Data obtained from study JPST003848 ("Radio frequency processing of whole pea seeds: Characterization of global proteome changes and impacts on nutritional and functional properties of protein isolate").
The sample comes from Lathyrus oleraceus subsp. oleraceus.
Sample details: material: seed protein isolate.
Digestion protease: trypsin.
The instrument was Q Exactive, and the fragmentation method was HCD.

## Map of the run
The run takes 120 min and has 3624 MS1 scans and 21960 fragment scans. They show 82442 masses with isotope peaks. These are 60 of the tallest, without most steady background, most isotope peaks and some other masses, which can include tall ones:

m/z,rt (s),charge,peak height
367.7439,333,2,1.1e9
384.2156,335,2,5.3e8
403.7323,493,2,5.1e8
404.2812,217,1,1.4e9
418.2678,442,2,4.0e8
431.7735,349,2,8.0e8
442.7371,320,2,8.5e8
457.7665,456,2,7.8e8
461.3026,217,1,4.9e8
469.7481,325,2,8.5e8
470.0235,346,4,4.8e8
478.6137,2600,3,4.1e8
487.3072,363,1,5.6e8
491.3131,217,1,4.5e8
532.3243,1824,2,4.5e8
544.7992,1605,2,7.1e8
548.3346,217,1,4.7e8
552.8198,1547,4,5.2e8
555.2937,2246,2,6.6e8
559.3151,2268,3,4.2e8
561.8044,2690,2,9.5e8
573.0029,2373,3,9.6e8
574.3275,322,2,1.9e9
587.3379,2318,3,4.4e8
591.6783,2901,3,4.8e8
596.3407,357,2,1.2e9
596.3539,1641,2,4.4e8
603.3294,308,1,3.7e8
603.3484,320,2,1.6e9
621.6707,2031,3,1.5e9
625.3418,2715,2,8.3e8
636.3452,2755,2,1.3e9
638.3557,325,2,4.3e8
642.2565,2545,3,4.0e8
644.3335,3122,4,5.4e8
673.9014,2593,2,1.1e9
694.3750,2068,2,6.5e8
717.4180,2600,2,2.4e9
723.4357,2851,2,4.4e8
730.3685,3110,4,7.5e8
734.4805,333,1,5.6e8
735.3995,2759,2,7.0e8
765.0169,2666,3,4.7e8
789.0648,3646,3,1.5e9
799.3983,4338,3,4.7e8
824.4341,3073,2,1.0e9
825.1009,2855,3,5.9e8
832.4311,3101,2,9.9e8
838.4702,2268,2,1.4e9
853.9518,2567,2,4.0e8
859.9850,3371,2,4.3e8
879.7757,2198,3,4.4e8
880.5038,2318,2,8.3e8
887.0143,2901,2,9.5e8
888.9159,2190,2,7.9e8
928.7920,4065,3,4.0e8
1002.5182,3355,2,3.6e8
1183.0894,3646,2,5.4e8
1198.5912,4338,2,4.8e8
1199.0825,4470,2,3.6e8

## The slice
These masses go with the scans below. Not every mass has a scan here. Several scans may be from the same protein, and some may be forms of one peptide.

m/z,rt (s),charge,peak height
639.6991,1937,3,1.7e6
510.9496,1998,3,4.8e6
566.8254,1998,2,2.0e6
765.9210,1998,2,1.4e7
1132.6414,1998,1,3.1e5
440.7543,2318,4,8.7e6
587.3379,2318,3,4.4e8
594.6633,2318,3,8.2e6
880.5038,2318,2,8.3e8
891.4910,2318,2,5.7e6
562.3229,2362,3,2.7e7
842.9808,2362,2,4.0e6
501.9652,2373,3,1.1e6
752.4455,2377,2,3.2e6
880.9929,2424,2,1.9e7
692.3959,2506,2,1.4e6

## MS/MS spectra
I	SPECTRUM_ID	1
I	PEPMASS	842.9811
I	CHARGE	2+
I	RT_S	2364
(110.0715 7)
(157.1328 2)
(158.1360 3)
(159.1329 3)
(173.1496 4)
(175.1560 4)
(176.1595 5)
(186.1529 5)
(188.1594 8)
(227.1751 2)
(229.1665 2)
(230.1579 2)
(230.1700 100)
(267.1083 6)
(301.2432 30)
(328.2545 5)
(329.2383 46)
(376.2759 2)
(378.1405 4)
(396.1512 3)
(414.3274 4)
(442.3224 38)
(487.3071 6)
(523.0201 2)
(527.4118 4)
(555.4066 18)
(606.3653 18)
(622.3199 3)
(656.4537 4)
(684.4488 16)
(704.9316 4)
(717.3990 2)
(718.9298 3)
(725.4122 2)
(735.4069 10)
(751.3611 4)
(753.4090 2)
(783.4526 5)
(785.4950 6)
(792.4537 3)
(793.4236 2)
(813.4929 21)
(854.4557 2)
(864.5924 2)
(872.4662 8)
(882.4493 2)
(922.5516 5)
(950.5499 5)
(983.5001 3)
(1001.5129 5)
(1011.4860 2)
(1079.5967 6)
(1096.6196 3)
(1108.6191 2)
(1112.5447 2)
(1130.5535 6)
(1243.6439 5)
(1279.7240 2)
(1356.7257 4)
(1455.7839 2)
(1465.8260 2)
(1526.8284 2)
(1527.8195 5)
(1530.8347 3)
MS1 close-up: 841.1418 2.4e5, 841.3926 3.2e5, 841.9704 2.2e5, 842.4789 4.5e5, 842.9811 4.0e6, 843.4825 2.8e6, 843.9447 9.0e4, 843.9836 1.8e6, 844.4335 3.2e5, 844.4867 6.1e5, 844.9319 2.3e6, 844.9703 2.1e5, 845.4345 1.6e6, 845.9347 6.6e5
Ranked matches:
1) [+229.1629]-VLLEEHEK[+229.1629]ET, 0.99
Annotated peaks: 110.0715: immonium H, 227.1751: int LL, 230.1700: intact tag, 267.1083: int EH, 301.2432: a_1, 329.2383: b_1, 378.1405: int EEH-18, 396.1512: int EEH, 414.3274: a_2, 442.3224: b_2, 487.3071: int EK[+229.1629], 527.4118: a_3, 555.4066: b_3, 606.3653: y_3, 622.3199: y_8^2+, 656.4537: a_4, 684.4488: b_4, 717.3990: y_4-18, 718.9298: b_8^2+, 735.4069: y_4, 753.4090: int EHEK[+229.1629], 783.4526: b_9^2+, 785.4950: a_5, 813.4929: b_5, 854.4557: y_5-18, 872.4662: y_5, 922.5516: a_6, 950.5499: b_6, 983.5001: y_6-18, 1001.5129: y_6, 1079.5967: b_7, 1112.5447: y_7-18, 1130.5535: y_7, 1243.6439: y_8, 1356.7257: y_9

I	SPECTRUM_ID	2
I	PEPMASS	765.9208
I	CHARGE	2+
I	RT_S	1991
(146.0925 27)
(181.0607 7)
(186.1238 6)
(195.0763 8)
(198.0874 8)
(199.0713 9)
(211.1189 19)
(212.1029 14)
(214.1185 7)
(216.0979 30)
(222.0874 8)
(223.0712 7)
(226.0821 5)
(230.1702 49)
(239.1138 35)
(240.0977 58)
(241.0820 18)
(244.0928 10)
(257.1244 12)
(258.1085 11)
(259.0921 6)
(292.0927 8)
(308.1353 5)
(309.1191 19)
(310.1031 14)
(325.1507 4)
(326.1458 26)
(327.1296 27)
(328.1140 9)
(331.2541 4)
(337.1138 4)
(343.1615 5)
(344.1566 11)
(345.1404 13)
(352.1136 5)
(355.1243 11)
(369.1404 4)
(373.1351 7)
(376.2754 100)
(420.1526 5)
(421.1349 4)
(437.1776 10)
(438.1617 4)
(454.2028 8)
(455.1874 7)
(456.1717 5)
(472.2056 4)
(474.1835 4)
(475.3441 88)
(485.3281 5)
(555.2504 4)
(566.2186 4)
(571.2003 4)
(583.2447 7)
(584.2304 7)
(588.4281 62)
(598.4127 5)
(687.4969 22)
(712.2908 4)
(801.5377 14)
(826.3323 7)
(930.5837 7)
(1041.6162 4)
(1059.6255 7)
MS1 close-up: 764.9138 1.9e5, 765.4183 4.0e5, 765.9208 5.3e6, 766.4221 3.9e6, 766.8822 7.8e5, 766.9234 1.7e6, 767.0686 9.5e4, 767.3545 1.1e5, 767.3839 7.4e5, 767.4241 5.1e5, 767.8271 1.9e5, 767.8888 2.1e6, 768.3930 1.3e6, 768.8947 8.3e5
Ranked matches:
1) QQSQEENVIVK[+229.1629], 0.99
Annotated peaks: 186.1238: int NV-28, 198.0874: int QS-18, 214.1185: int NV, 216.0979: int QS, 226.0821: int EN-18, 230.1702: intact tag, 239.1138: b_2-18, 240.0977: b_2-17, 241.0820: int EE-18, 244.0928: int EN, 257.1244: b_2, 258.1085: int QE, 259.0921: int EE, 325.1507: int ENV-18, 326.1458: b_3-18, 327.1296: b_3-17, 343.1615: int ENV, 344.1566: b_3, 345.1404: int SQE, 355.1243: int EEN-18, 373.1351: int EEN, 376.2754: y_1, 454.2028: b_4-18, 455.1874: b_4-17, 472.2056: int EENV, 474.1835: int SQEE, 475.3441: y_2, 583.2447: b_5-18, 584.2304: b_5-17, 588.4281: y_3, 687.4969: y_4, 712.2908: b_6-18, 801.5377: y_5, 826.3323: b_7-18, 930.5837: y_6, 1041.6162: y_7-18, 1059.6255: y_7

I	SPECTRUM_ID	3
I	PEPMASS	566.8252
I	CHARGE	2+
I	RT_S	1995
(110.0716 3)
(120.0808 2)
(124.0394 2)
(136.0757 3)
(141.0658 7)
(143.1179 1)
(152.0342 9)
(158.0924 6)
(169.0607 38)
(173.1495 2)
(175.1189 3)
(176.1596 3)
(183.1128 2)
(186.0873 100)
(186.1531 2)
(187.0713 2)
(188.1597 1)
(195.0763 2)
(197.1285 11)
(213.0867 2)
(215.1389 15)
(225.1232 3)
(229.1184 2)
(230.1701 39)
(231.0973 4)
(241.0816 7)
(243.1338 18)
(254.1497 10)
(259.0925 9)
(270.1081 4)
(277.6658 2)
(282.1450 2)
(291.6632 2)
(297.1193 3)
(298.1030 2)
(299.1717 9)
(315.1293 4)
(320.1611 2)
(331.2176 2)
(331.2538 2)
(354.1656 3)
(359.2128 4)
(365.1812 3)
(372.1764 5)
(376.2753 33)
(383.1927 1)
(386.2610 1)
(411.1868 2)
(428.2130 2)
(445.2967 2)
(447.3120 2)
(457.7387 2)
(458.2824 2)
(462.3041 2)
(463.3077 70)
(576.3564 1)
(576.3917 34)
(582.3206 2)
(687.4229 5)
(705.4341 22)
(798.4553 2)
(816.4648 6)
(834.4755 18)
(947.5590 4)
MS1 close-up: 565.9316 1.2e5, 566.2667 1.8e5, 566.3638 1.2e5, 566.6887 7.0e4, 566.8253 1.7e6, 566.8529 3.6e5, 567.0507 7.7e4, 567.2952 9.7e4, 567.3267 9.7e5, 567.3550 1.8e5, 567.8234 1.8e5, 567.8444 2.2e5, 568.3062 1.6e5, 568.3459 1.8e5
Ranked matches:
1) GQIEELSK[+229.1629], 0.99
Annotated peaks: 158.0924: a_2, 169.0607: b_2-17, 186.0873: b_2, 215.1389: int IE-28, 225.1232: int IE-18, 230.1701: intact tag, 231.0973: int EE-28, 241.0816: int EE-18, 243.1338: int IE, 259.0925: int EE, 282.1450: b_3-17, 299.1717: b_3, 354.1656: int IEE-18, 372.1764: int IEE, 376.2753: y_1, 411.1868: b_4-17, 428.2130: b_4, 445.2967: y_2-18, 463.3077: y_2, 576.3917: y_3, 687.4229: y_4-18, 705.4341: y_4, 816.4648: y_5-18, 834.4755: y_5, 947.5590: y_6

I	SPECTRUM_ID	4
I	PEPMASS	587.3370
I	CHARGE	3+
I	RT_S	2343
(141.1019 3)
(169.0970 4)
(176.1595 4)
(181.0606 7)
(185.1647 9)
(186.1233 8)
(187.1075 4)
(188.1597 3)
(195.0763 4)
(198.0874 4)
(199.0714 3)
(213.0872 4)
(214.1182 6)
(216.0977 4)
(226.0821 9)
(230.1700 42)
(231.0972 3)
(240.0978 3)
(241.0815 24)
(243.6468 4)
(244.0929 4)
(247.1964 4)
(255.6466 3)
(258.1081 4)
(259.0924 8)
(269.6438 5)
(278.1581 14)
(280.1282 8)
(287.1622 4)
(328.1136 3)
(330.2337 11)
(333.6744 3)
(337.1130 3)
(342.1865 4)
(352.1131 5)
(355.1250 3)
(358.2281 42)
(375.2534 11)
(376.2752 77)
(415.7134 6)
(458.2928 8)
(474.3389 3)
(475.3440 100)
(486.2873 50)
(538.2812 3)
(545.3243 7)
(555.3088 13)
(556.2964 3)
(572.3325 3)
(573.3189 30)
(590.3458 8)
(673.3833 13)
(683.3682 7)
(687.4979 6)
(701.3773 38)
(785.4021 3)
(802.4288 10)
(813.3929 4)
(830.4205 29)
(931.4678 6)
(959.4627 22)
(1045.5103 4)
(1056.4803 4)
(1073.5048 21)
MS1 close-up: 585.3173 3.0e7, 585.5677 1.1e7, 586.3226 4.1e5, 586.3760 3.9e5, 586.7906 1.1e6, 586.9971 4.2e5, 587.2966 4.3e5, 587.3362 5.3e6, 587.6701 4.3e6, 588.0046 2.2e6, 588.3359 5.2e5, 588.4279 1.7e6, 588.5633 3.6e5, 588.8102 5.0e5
Compared with scan 2, this peptide measures about 229.16 Da heavier. Shared peaks include scan 2's y_1, y_2 and y_4. Shifted by that mass: that scan's b_2 to 486.2873, b_3 to 573.3189.
Ranked matches:
1) [+229.1629]-QQSQEENVIVK[+229.1629], 0.99
Annotated peaks: 186.1233: int NV-28, 198.0874: int QS-18, 214.1182: int NV, 216.0977: int QS, 226.0821: int EN-18, 230.1700: intact tag, 231.0972: int EE-28, 240.0978: int QE-18, 241.0815: int EE-18, 244.0929: int EN, 258.1081: int QE, 259.0924: int EE, 330.2337: a_1, 358.2281: b_1, 376.2752: y_1, 458.2928: a_2, 475.3440: y_2, 486.2873: b_2, 545.3243: a_3, 555.3088: b_3-18, 556.2964: b_3-17, 573.3189: b_3, 673.3833: a_4, 683.3682: b_4-18, 687.4979: y_4, 701.3773: b_4, 802.4288: a_5, 813.3929: b_5-17, 830.4205: b_5, 931.4678: a_6, 959.4627: b_6, 1045.5103: a_7, 1056.4803: b_7-17, 1073.5048: b_7

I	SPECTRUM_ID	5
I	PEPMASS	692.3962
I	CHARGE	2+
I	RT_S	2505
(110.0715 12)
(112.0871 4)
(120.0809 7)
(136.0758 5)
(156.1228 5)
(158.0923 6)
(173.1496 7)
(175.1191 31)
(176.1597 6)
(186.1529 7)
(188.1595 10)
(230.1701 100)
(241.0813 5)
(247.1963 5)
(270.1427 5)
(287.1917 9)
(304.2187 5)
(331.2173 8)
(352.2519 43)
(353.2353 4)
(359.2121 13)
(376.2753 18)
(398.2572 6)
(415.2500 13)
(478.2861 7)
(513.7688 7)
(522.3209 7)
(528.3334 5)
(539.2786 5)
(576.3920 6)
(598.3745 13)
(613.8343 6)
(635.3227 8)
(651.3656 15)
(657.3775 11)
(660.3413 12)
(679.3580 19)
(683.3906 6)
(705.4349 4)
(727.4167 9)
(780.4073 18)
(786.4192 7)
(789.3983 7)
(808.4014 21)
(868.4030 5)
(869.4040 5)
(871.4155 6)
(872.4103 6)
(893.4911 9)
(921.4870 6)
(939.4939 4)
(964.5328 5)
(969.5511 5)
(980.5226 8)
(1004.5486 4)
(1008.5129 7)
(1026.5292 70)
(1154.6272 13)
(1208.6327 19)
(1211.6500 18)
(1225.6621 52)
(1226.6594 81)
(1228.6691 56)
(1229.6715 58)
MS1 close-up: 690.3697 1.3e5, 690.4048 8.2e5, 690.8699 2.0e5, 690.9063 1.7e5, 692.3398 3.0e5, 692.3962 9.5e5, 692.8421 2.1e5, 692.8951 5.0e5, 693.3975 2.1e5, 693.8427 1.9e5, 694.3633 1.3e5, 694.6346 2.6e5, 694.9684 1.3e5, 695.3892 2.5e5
Ranked matches:
1) [+229.1629]-GQIEELSK[+229.1629] and a sodium ion in place of a proton (+21.982 Da), position not fixed by the fragments, 0.40
Annotated peaks: 230.1701: intact tag, 287.1917: b_1, 376.2753: y_1, 415.2500: b_2, 528.3334: b_3, 576.3920: y_3, 651.3656: a_4, 679.3580: b_4, 683.3906: prec-18^2+, 705.4349: y_4, 780.4073: a_5, 808.4014: b_5, 893.4911: a_6, 921.4870: b_6, 969.5511: y_6, 980.5226: a_7, 1008.5129: b_7

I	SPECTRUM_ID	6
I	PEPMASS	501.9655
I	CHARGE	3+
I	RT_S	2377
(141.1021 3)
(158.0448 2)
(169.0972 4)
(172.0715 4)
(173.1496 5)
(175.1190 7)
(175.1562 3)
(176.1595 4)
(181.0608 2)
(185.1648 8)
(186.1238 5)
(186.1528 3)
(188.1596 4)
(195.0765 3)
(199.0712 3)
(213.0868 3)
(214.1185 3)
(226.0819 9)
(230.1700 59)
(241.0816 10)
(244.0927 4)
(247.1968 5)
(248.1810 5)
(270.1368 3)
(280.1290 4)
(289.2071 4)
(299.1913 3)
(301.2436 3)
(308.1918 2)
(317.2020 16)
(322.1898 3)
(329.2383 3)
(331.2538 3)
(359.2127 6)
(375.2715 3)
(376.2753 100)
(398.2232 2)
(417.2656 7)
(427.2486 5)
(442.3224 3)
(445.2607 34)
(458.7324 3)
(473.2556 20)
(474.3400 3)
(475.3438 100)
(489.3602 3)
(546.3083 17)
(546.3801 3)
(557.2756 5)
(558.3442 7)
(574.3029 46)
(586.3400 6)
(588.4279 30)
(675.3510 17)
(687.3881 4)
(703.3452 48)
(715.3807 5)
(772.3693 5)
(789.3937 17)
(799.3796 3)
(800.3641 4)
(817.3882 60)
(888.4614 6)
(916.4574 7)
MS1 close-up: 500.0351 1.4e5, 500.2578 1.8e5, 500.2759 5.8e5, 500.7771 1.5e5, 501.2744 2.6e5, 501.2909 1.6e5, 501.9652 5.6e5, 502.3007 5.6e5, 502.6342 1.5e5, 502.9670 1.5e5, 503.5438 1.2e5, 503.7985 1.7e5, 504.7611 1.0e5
Against scan 2, this peptide measures about 26.95 Da lighter. Shared peaks include scan 2's y_1, y_2 and y_3. Shifted by that mass: scan 2's b_3 to 317.2020 (b_1 here).
Ranked matches:
1) [+229.1629]-SQEENVIVK[+229.1629], 0.99
Annotated peaks: 186.1238: int NV-28, 214.1185: int NV, 226.0819: int EN-18, 230.1700: intact tag, 244.0927: int EN, 289.2071: a_1, 317.2020: b_1, 376.2753: y_1, 417.2656: a_2, 427.2486: b_2-18, 445.2607: b_2, 475.3438: y_2, 546.3083: a_3, 557.2756: b_3-17, 574.3029: b_3, 588.4279: y_3, 675.3510: a_4, 703.3452: b_4, 789.3937: a_5, 799.3796: b_5-18, 800.3641: b_5-17, 817.3882: b_5, 888.4614: a_6, 916.4574: b_6

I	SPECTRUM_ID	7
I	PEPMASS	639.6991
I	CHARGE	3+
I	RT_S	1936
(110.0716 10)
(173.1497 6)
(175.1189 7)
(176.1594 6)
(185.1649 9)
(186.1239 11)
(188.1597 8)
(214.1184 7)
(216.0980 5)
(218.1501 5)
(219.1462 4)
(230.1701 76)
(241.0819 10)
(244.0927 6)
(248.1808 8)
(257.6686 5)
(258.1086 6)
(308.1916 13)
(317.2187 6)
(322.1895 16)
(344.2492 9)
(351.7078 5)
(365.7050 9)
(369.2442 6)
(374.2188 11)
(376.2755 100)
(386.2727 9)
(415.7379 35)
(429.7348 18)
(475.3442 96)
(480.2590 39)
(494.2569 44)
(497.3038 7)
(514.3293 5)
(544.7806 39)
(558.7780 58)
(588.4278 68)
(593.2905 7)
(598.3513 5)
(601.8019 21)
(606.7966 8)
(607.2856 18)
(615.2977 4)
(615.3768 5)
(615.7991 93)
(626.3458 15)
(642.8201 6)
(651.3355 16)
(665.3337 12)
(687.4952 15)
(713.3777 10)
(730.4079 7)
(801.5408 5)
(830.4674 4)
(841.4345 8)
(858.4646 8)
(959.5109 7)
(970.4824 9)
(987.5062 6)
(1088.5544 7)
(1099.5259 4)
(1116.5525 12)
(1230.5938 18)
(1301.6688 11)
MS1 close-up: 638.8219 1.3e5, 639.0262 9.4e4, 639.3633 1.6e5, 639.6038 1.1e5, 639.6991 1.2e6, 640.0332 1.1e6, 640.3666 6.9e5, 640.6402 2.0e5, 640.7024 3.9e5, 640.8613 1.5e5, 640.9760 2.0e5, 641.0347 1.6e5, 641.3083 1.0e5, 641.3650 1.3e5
Relative to scan 4, the neutral mass is about 157.09 Da heavier. The peaks in common include scan 4's y_1, y_2 and y_4. Shifted by that mass: scan 4's b_3 to 730.4079 (b_4 here), b_4 to 858.4646 (b_5 here), b_5 to 987.5062 (b_6 here), b_6 to 1116.5525 (b_7 here), b_7 to 1230.5938 (b_8 here).
Ranked matches:
1) [+229.1629]-RQQ[+0.9840]SQEENVIVK[+229.1629], 0.98
Annotated peaks: 186.1239: int NV-28, 214.1184: int NV, 216.0980: int SQ, 230.1701: intact tag, 244.0927: int EN, 257.6686: b_2^2+, 258.1086: int QQ[+0.9840], 322.1895: b_3^2+, 344.2492: y_4^2+, 365.7050: b_4^2+, 376.2755: y_1, 386.2727: b_1, 429.7348: b_5^2+, 475.3442: y_2, 494.2569: b_6^2+, 497.3038: b_2-17, 514.3293: b_2, 558.7780: b_7^2+, 588.4278: y_3, 606.7966: b_8-18^2+, 607.2856: b_8-17^2+, 615.3768: a_3, 615.7991: b_8^2+, 626.3458: b_3-17, 665.3337: b_9^2+, 687.4952: y_4, 713.3777: b_4-17, 730.4079: b_4, 801.5408: y_5, 830.4674: a_5, 841.4345: b_5-17, 858.4646: b_5, 959.5109: a_6, 970.4824: b_6-17, 987.5062: b_6, 1088.5544: a_7, 1099.5259: b_7-17, 1116.5525: b_7, 1230.5938: b_8

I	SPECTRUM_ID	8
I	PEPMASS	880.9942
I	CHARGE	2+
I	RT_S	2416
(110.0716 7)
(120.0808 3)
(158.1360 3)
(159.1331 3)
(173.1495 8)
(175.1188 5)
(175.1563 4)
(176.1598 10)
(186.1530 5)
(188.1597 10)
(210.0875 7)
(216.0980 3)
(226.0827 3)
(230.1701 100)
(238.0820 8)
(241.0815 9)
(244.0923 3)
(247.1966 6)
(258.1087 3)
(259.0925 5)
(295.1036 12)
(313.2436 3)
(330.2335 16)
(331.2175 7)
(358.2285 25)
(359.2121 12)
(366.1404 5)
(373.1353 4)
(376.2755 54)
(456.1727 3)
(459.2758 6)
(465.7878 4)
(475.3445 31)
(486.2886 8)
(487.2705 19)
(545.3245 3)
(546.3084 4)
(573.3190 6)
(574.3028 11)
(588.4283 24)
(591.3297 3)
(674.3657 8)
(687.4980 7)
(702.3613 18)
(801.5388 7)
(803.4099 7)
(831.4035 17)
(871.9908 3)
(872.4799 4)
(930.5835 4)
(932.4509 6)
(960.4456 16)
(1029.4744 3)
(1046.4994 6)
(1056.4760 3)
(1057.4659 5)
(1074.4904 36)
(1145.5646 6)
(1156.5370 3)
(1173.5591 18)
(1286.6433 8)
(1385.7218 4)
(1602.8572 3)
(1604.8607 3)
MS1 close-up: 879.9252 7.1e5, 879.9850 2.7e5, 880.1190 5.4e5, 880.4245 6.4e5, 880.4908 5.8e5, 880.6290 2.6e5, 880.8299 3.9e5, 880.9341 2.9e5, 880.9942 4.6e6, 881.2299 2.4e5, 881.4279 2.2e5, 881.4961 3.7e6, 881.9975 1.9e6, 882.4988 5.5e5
Compared with scan 4, the neutral mass is about 0.98 Da heavier. The peaks in common include scan 4's b_1, y_1, y_2 and y_4. Moved by the same mass: scan 4's b_2 to 487.2705, b_3 to 574.3028, b_4 to 702.3613, b_5 to 831.4035, b_6 to 960.4456.
Ranked matches:
1) [+229.1629]-QQ[+0.9840]SQEENVIVK[+229.1629], 0.60
2) [+229.1629]-QQSQ[+0.9840]EENVIVK[+229.1629], 0.20
3) [+229.1629]-Q[+0.9840]QSQEENVIVK[+229.1629], 0.15
Positional isomers that this scan does not fully resolve.
Annotated peaks, taking the likeliest candidate: 216.0980: int SQ, 226.0827: int EN-18, 230.1701: intact tag, 241.0815: int EE-18, 244.0923: int EN, 258.1087: int QE, 259.0925: int EE, 330.2335: a_1, 358.2285: b_1, 373.1353: int EEN, 376.2755: y_1, 459.2758: a_2, 475.3445: y_2, 487.2705: b_2, 546.3084: a_3, 574.3028: b_3, 588.4283: y_3, 674.3657: a_4, 687.4980: y_4, 702.3613: b_4, 801.5388: y_5, 803.4099: a_5, 831.4035: b_5, 871.9908: prec-18^2+, 872.4799: prec-17^2+, 930.5835: y_6, 932.4509: a_6, 960.4456: b_6, 1046.4994: a_7, 1056.4760: b_7-18, 1057.4659: b_7-17, 1074.4904: b_7, 1145.5646: a_8, 1156.5370: b_8-17, 1173.5591: b_8, 1286.6433: b_9, 1385.7218: b_10

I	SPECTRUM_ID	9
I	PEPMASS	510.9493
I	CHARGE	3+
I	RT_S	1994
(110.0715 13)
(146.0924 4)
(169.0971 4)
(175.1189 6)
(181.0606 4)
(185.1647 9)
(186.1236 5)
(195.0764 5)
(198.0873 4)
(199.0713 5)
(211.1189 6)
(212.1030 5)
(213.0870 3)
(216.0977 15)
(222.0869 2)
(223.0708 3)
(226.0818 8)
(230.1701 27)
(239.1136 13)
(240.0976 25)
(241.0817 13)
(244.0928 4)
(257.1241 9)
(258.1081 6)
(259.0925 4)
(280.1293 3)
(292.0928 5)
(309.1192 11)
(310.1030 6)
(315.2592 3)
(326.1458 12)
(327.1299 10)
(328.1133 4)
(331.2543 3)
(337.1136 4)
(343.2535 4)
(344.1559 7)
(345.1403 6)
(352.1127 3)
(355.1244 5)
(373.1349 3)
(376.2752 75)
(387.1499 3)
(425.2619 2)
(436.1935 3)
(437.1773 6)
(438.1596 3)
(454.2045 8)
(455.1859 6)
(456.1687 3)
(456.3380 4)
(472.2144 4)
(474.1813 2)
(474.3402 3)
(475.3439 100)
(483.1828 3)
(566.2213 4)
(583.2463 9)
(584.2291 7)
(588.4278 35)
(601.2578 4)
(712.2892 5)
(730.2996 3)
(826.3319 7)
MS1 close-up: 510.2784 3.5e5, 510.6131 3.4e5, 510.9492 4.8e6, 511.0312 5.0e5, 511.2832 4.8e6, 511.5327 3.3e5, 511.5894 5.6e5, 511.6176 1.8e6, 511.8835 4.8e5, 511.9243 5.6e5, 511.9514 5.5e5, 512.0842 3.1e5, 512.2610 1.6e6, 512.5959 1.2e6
Same neutral mass as scan 2, at another charge and at about the same time. The peaks in common include scan 2's b_2, b_3, y_1, y_2 and y_3.
Ranked matches:
1) QQSQEENVIVK[+229.1629], 0.99
Annotated peaks: 198.0873: int QS-18, 216.0977: int QS, 226.0818: int EN-18, 230.1701: intact tag, 239.1136: b_2-18, 240.0976: b_2-17, 241.0817: int EE-18, 244.0928: int EN, 257.1241: b_2, 258.1081: int QE, 259.0925: int EE, 326.1458: b_3-18, 327.1299: b_3-17, 344.1559: b_3, 345.1403: int SQE, 355.1244: int EEN-18, 373.1349: int EEN, 376.2752: y_1, 387.1499: int QEE, 454.2045: b_4-18, 455.1859: b_4-17, 472.2144: b_4, 474.1813: int SQEE, 475.3439: y_2, 583.2463: b_5-18, 584.2291: b_5-17, 588.4278: y_3, 601.2578: b_5, 712.2892: b_6-18, 730.2996: b_6, 826.3319: b_7-18

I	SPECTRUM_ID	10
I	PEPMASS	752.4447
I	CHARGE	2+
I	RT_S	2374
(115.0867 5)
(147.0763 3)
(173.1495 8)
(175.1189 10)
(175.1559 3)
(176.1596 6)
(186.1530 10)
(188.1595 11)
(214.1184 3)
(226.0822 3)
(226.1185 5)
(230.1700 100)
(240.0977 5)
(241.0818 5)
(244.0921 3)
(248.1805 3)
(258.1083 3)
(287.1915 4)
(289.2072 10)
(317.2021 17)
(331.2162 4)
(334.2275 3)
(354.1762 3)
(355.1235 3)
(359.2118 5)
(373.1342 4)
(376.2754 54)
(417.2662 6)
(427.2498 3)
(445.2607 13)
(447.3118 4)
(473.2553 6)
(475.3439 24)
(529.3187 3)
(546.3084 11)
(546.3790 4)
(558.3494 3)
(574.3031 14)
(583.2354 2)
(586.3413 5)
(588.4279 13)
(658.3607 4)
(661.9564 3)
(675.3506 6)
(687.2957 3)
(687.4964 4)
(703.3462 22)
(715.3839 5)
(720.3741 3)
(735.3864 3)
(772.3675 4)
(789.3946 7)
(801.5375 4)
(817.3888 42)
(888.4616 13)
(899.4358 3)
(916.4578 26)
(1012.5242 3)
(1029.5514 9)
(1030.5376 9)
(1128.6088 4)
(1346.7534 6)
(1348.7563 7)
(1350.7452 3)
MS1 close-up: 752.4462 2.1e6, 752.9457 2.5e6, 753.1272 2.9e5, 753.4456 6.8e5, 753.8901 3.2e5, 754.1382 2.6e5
Same neutral mass as scan 6, at another charge and at about the same time. Recurring here: scan 6's b_2, b_3, b_4, b_5, b_6, y_1, y_2 and y_3.
Ranked matches:
1) [+229.1629]-SQEENVIVK[+229.1629], 0.99
Annotated peaks: 214.1184: int NV, 226.0822: int EN-18, 230.1700: intact tag, 240.0977: int QE-18, 244.0921: int EN, 258.1083: int QE, 289.2072: a_1, 317.2021: b_1, 355.1235: int EEN-18, 373.1342: int EEN, 376.2754: y_1, 417.2662: a_2, 427.2498: b_2-18, 445.2607: b_2, 475.3439: y_2, 546.3084: a_3, 574.3031: b_3, 588.4279: y_3, 675.3506: a_4, 687.4964: y_4, 703.3462: b_4, 789.3946: a_5, 801.5375: y_5, 817.3888: b_5, 888.4616: a_6, 899.4358: b_6-17, 916.4578: b_6, 1128.6088: b_8

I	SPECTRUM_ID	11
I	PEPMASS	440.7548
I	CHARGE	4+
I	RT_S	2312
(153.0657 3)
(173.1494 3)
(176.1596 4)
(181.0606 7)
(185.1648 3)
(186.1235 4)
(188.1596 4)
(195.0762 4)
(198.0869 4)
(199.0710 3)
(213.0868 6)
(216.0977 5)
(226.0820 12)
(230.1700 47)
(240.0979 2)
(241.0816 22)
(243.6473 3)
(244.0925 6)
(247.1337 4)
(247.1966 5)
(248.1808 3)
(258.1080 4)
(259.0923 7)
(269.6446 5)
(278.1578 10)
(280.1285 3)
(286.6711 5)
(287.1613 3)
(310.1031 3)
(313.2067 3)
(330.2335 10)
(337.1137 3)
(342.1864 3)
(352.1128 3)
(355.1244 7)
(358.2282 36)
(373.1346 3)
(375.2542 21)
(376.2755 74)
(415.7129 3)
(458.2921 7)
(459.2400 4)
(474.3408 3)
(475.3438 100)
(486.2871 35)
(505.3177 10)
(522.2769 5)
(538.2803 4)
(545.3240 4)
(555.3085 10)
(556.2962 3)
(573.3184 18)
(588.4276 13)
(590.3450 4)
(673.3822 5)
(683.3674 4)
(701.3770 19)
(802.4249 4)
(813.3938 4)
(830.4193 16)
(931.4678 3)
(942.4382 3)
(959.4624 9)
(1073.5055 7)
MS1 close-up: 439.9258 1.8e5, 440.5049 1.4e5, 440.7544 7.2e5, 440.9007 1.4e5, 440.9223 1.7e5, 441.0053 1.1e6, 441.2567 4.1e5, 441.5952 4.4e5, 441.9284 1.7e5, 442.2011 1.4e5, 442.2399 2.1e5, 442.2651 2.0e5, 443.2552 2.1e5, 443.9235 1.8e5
Same neutral mass as scan 4, at another charge. Recurring here: that scan's b_2, b_3, b_4, b_5, b_6, b_7, y_1 and y_2.
Ranked matches:
1) [+229.1629]-QQSQEENVIVK[+229.1629], 0.99
Annotated peaks: 198.0869: int QS-18, 216.0977: int QS, 226.0820: int EN-18, 230.1700: intact tag, 240.0979: int QE-18, 241.0816: int EE-18, 244.0925: int EN, 258.1080: int QE, 259.0923: int EE, 330.2335: a_1, 355.1244: int EEN-18, 358.2282: b_1, 373.1346: int EEN, 376.2755: y_1, 458.2921: a_2, 475.3438: y_2, 486.2871: b_2, 545.3240: a_3, 555.3085: b_3-18, 556.2962: b_3-17, 573.3184: b_3, 588.4276: y_3, 673.3822: a_4, 683.3674: b_4-18, 701.3770: b_4, 802.4249: a_5, 813.3938: b_5-17, 830.4193: b_5, 931.4678: a_6, 942.4382: b_6-17, 959.4624: b_6, 1073.5055: b_7

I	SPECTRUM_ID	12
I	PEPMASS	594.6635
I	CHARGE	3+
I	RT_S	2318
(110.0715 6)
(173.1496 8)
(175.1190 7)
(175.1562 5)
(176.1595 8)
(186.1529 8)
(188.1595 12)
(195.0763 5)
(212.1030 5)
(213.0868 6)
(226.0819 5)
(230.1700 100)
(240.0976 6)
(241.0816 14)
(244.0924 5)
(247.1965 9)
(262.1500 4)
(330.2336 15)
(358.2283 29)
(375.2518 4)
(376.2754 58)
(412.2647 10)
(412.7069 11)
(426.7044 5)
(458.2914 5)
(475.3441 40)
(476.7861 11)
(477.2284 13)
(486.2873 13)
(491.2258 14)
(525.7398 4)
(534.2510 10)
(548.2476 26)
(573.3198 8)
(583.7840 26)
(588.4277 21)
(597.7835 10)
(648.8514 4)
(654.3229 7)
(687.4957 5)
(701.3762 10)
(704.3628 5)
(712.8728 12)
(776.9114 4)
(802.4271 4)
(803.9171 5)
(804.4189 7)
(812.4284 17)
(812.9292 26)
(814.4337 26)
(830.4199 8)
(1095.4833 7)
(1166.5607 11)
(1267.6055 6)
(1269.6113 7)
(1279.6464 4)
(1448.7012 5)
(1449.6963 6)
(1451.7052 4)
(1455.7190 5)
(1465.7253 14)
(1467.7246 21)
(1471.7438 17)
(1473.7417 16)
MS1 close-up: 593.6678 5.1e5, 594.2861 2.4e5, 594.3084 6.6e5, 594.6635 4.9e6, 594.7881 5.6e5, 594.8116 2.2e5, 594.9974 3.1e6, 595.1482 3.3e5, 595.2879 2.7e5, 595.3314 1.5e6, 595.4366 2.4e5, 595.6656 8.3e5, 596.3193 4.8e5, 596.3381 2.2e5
Against scan 11, this peptide measures about 21.98 Da heavier. The peaks in common include scan 11's b_1, b_2, b_3, b_4, b_5, y_1, y_2 and y_3. Moved by the same mass: scan 11's b_7 to 1095.4833.
Ranked matches:
1) [+229.1629]-QQSQEENVIVK[+229.1629] with a sodium ion in place of a proton (+21.982 Da); the site is not settled, 0.90
Annotated peaks: 230.1700: intact tag, 330.2336: a_1, 358.2283: b_1, 376.2754: y_1, 458.2914: a_2, 475.3441: y_2, 476.7861: y_6^2+, 486.2873: b_2, 573.3198: b_3, 588.4277: y_3, 648.8514: y_9^2+, 687.4957: y_4, 701.3762: b_4, 704.3628: y_10-17^2+, 802.4271: a_5, 830.4199: b_5, 1095.4833: b_7

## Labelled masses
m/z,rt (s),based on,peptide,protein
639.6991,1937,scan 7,[+229.1629]-RQQ[+0.9840]SQEENVIVK[+229.1629],Vicilin (P13918)
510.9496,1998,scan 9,QQSQEENVIVK[+229.1629],Vicilin (P13918)
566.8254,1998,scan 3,GQIEELSK[+229.1629],Vicilin (P13918)
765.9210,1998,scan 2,QQSQEENVIVK[+229.1629],Vicilin (P13918)
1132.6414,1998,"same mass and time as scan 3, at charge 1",GQIEELSK[+229.1629],Vicilin (P13918)
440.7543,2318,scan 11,[+229.1629]-QQSQEENVIVK[+229.1629],Vicilin (P13918)
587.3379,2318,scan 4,[+229.1629]-QQSQEENVIVK[+229.1629],Vicilin (P13918)
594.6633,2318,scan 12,"[+229.1629]-QQSQEENVIVK[+229.1629] and a sodium ion in place of a proton (+21.982 Da), position not fixed by the fragments",Vicilin (P13918)
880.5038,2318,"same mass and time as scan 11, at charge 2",[+229.1629]-QQSQEENVIVK[+229.1629],Vicilin (P13918)
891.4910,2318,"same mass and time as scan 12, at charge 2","[+229.1629]-QQSQEENVIVK[+229.1629] plus a sodium ion in place of a proton (+21.982 Da), site not determined",Vicilin (P13918)
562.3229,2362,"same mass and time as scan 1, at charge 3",[+229.1629]-VLLEEHEK[+229.1629]ET,Vicilin (P13918)
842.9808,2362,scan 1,[+229.1629]-VLLEEHEK[+229.1629]ET,Vicilin (P13918)
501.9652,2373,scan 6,[+229.1629]-SQEENVIVK[+229.1629],Vicilin (P13918)
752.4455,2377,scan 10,[+229.1629]-SQEENVIVK[+229.1629],Vicilin (P13918)
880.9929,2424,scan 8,[+229.1629]-QQ[+0.9840]SQEENVIVK[+229.1629] (site uncertain),Vicilin (P13918)
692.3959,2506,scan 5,[+229.1629]-GQIEELSK[+229.1629] with a sodium ion in place of a proton (+21.982 Da); the site is not settled (only a guess),"Vicilin (P13918), if the peptide is right"

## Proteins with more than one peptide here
- Scans 1, 2, 3, 4, 6, 7, 8, 9, 10, 11 and 12: 5 peptides of Vicilin (P13918). These scans cover residues 196-205, 215-226 and 230-237 of its 459 residues. Scan 5 may belong here too.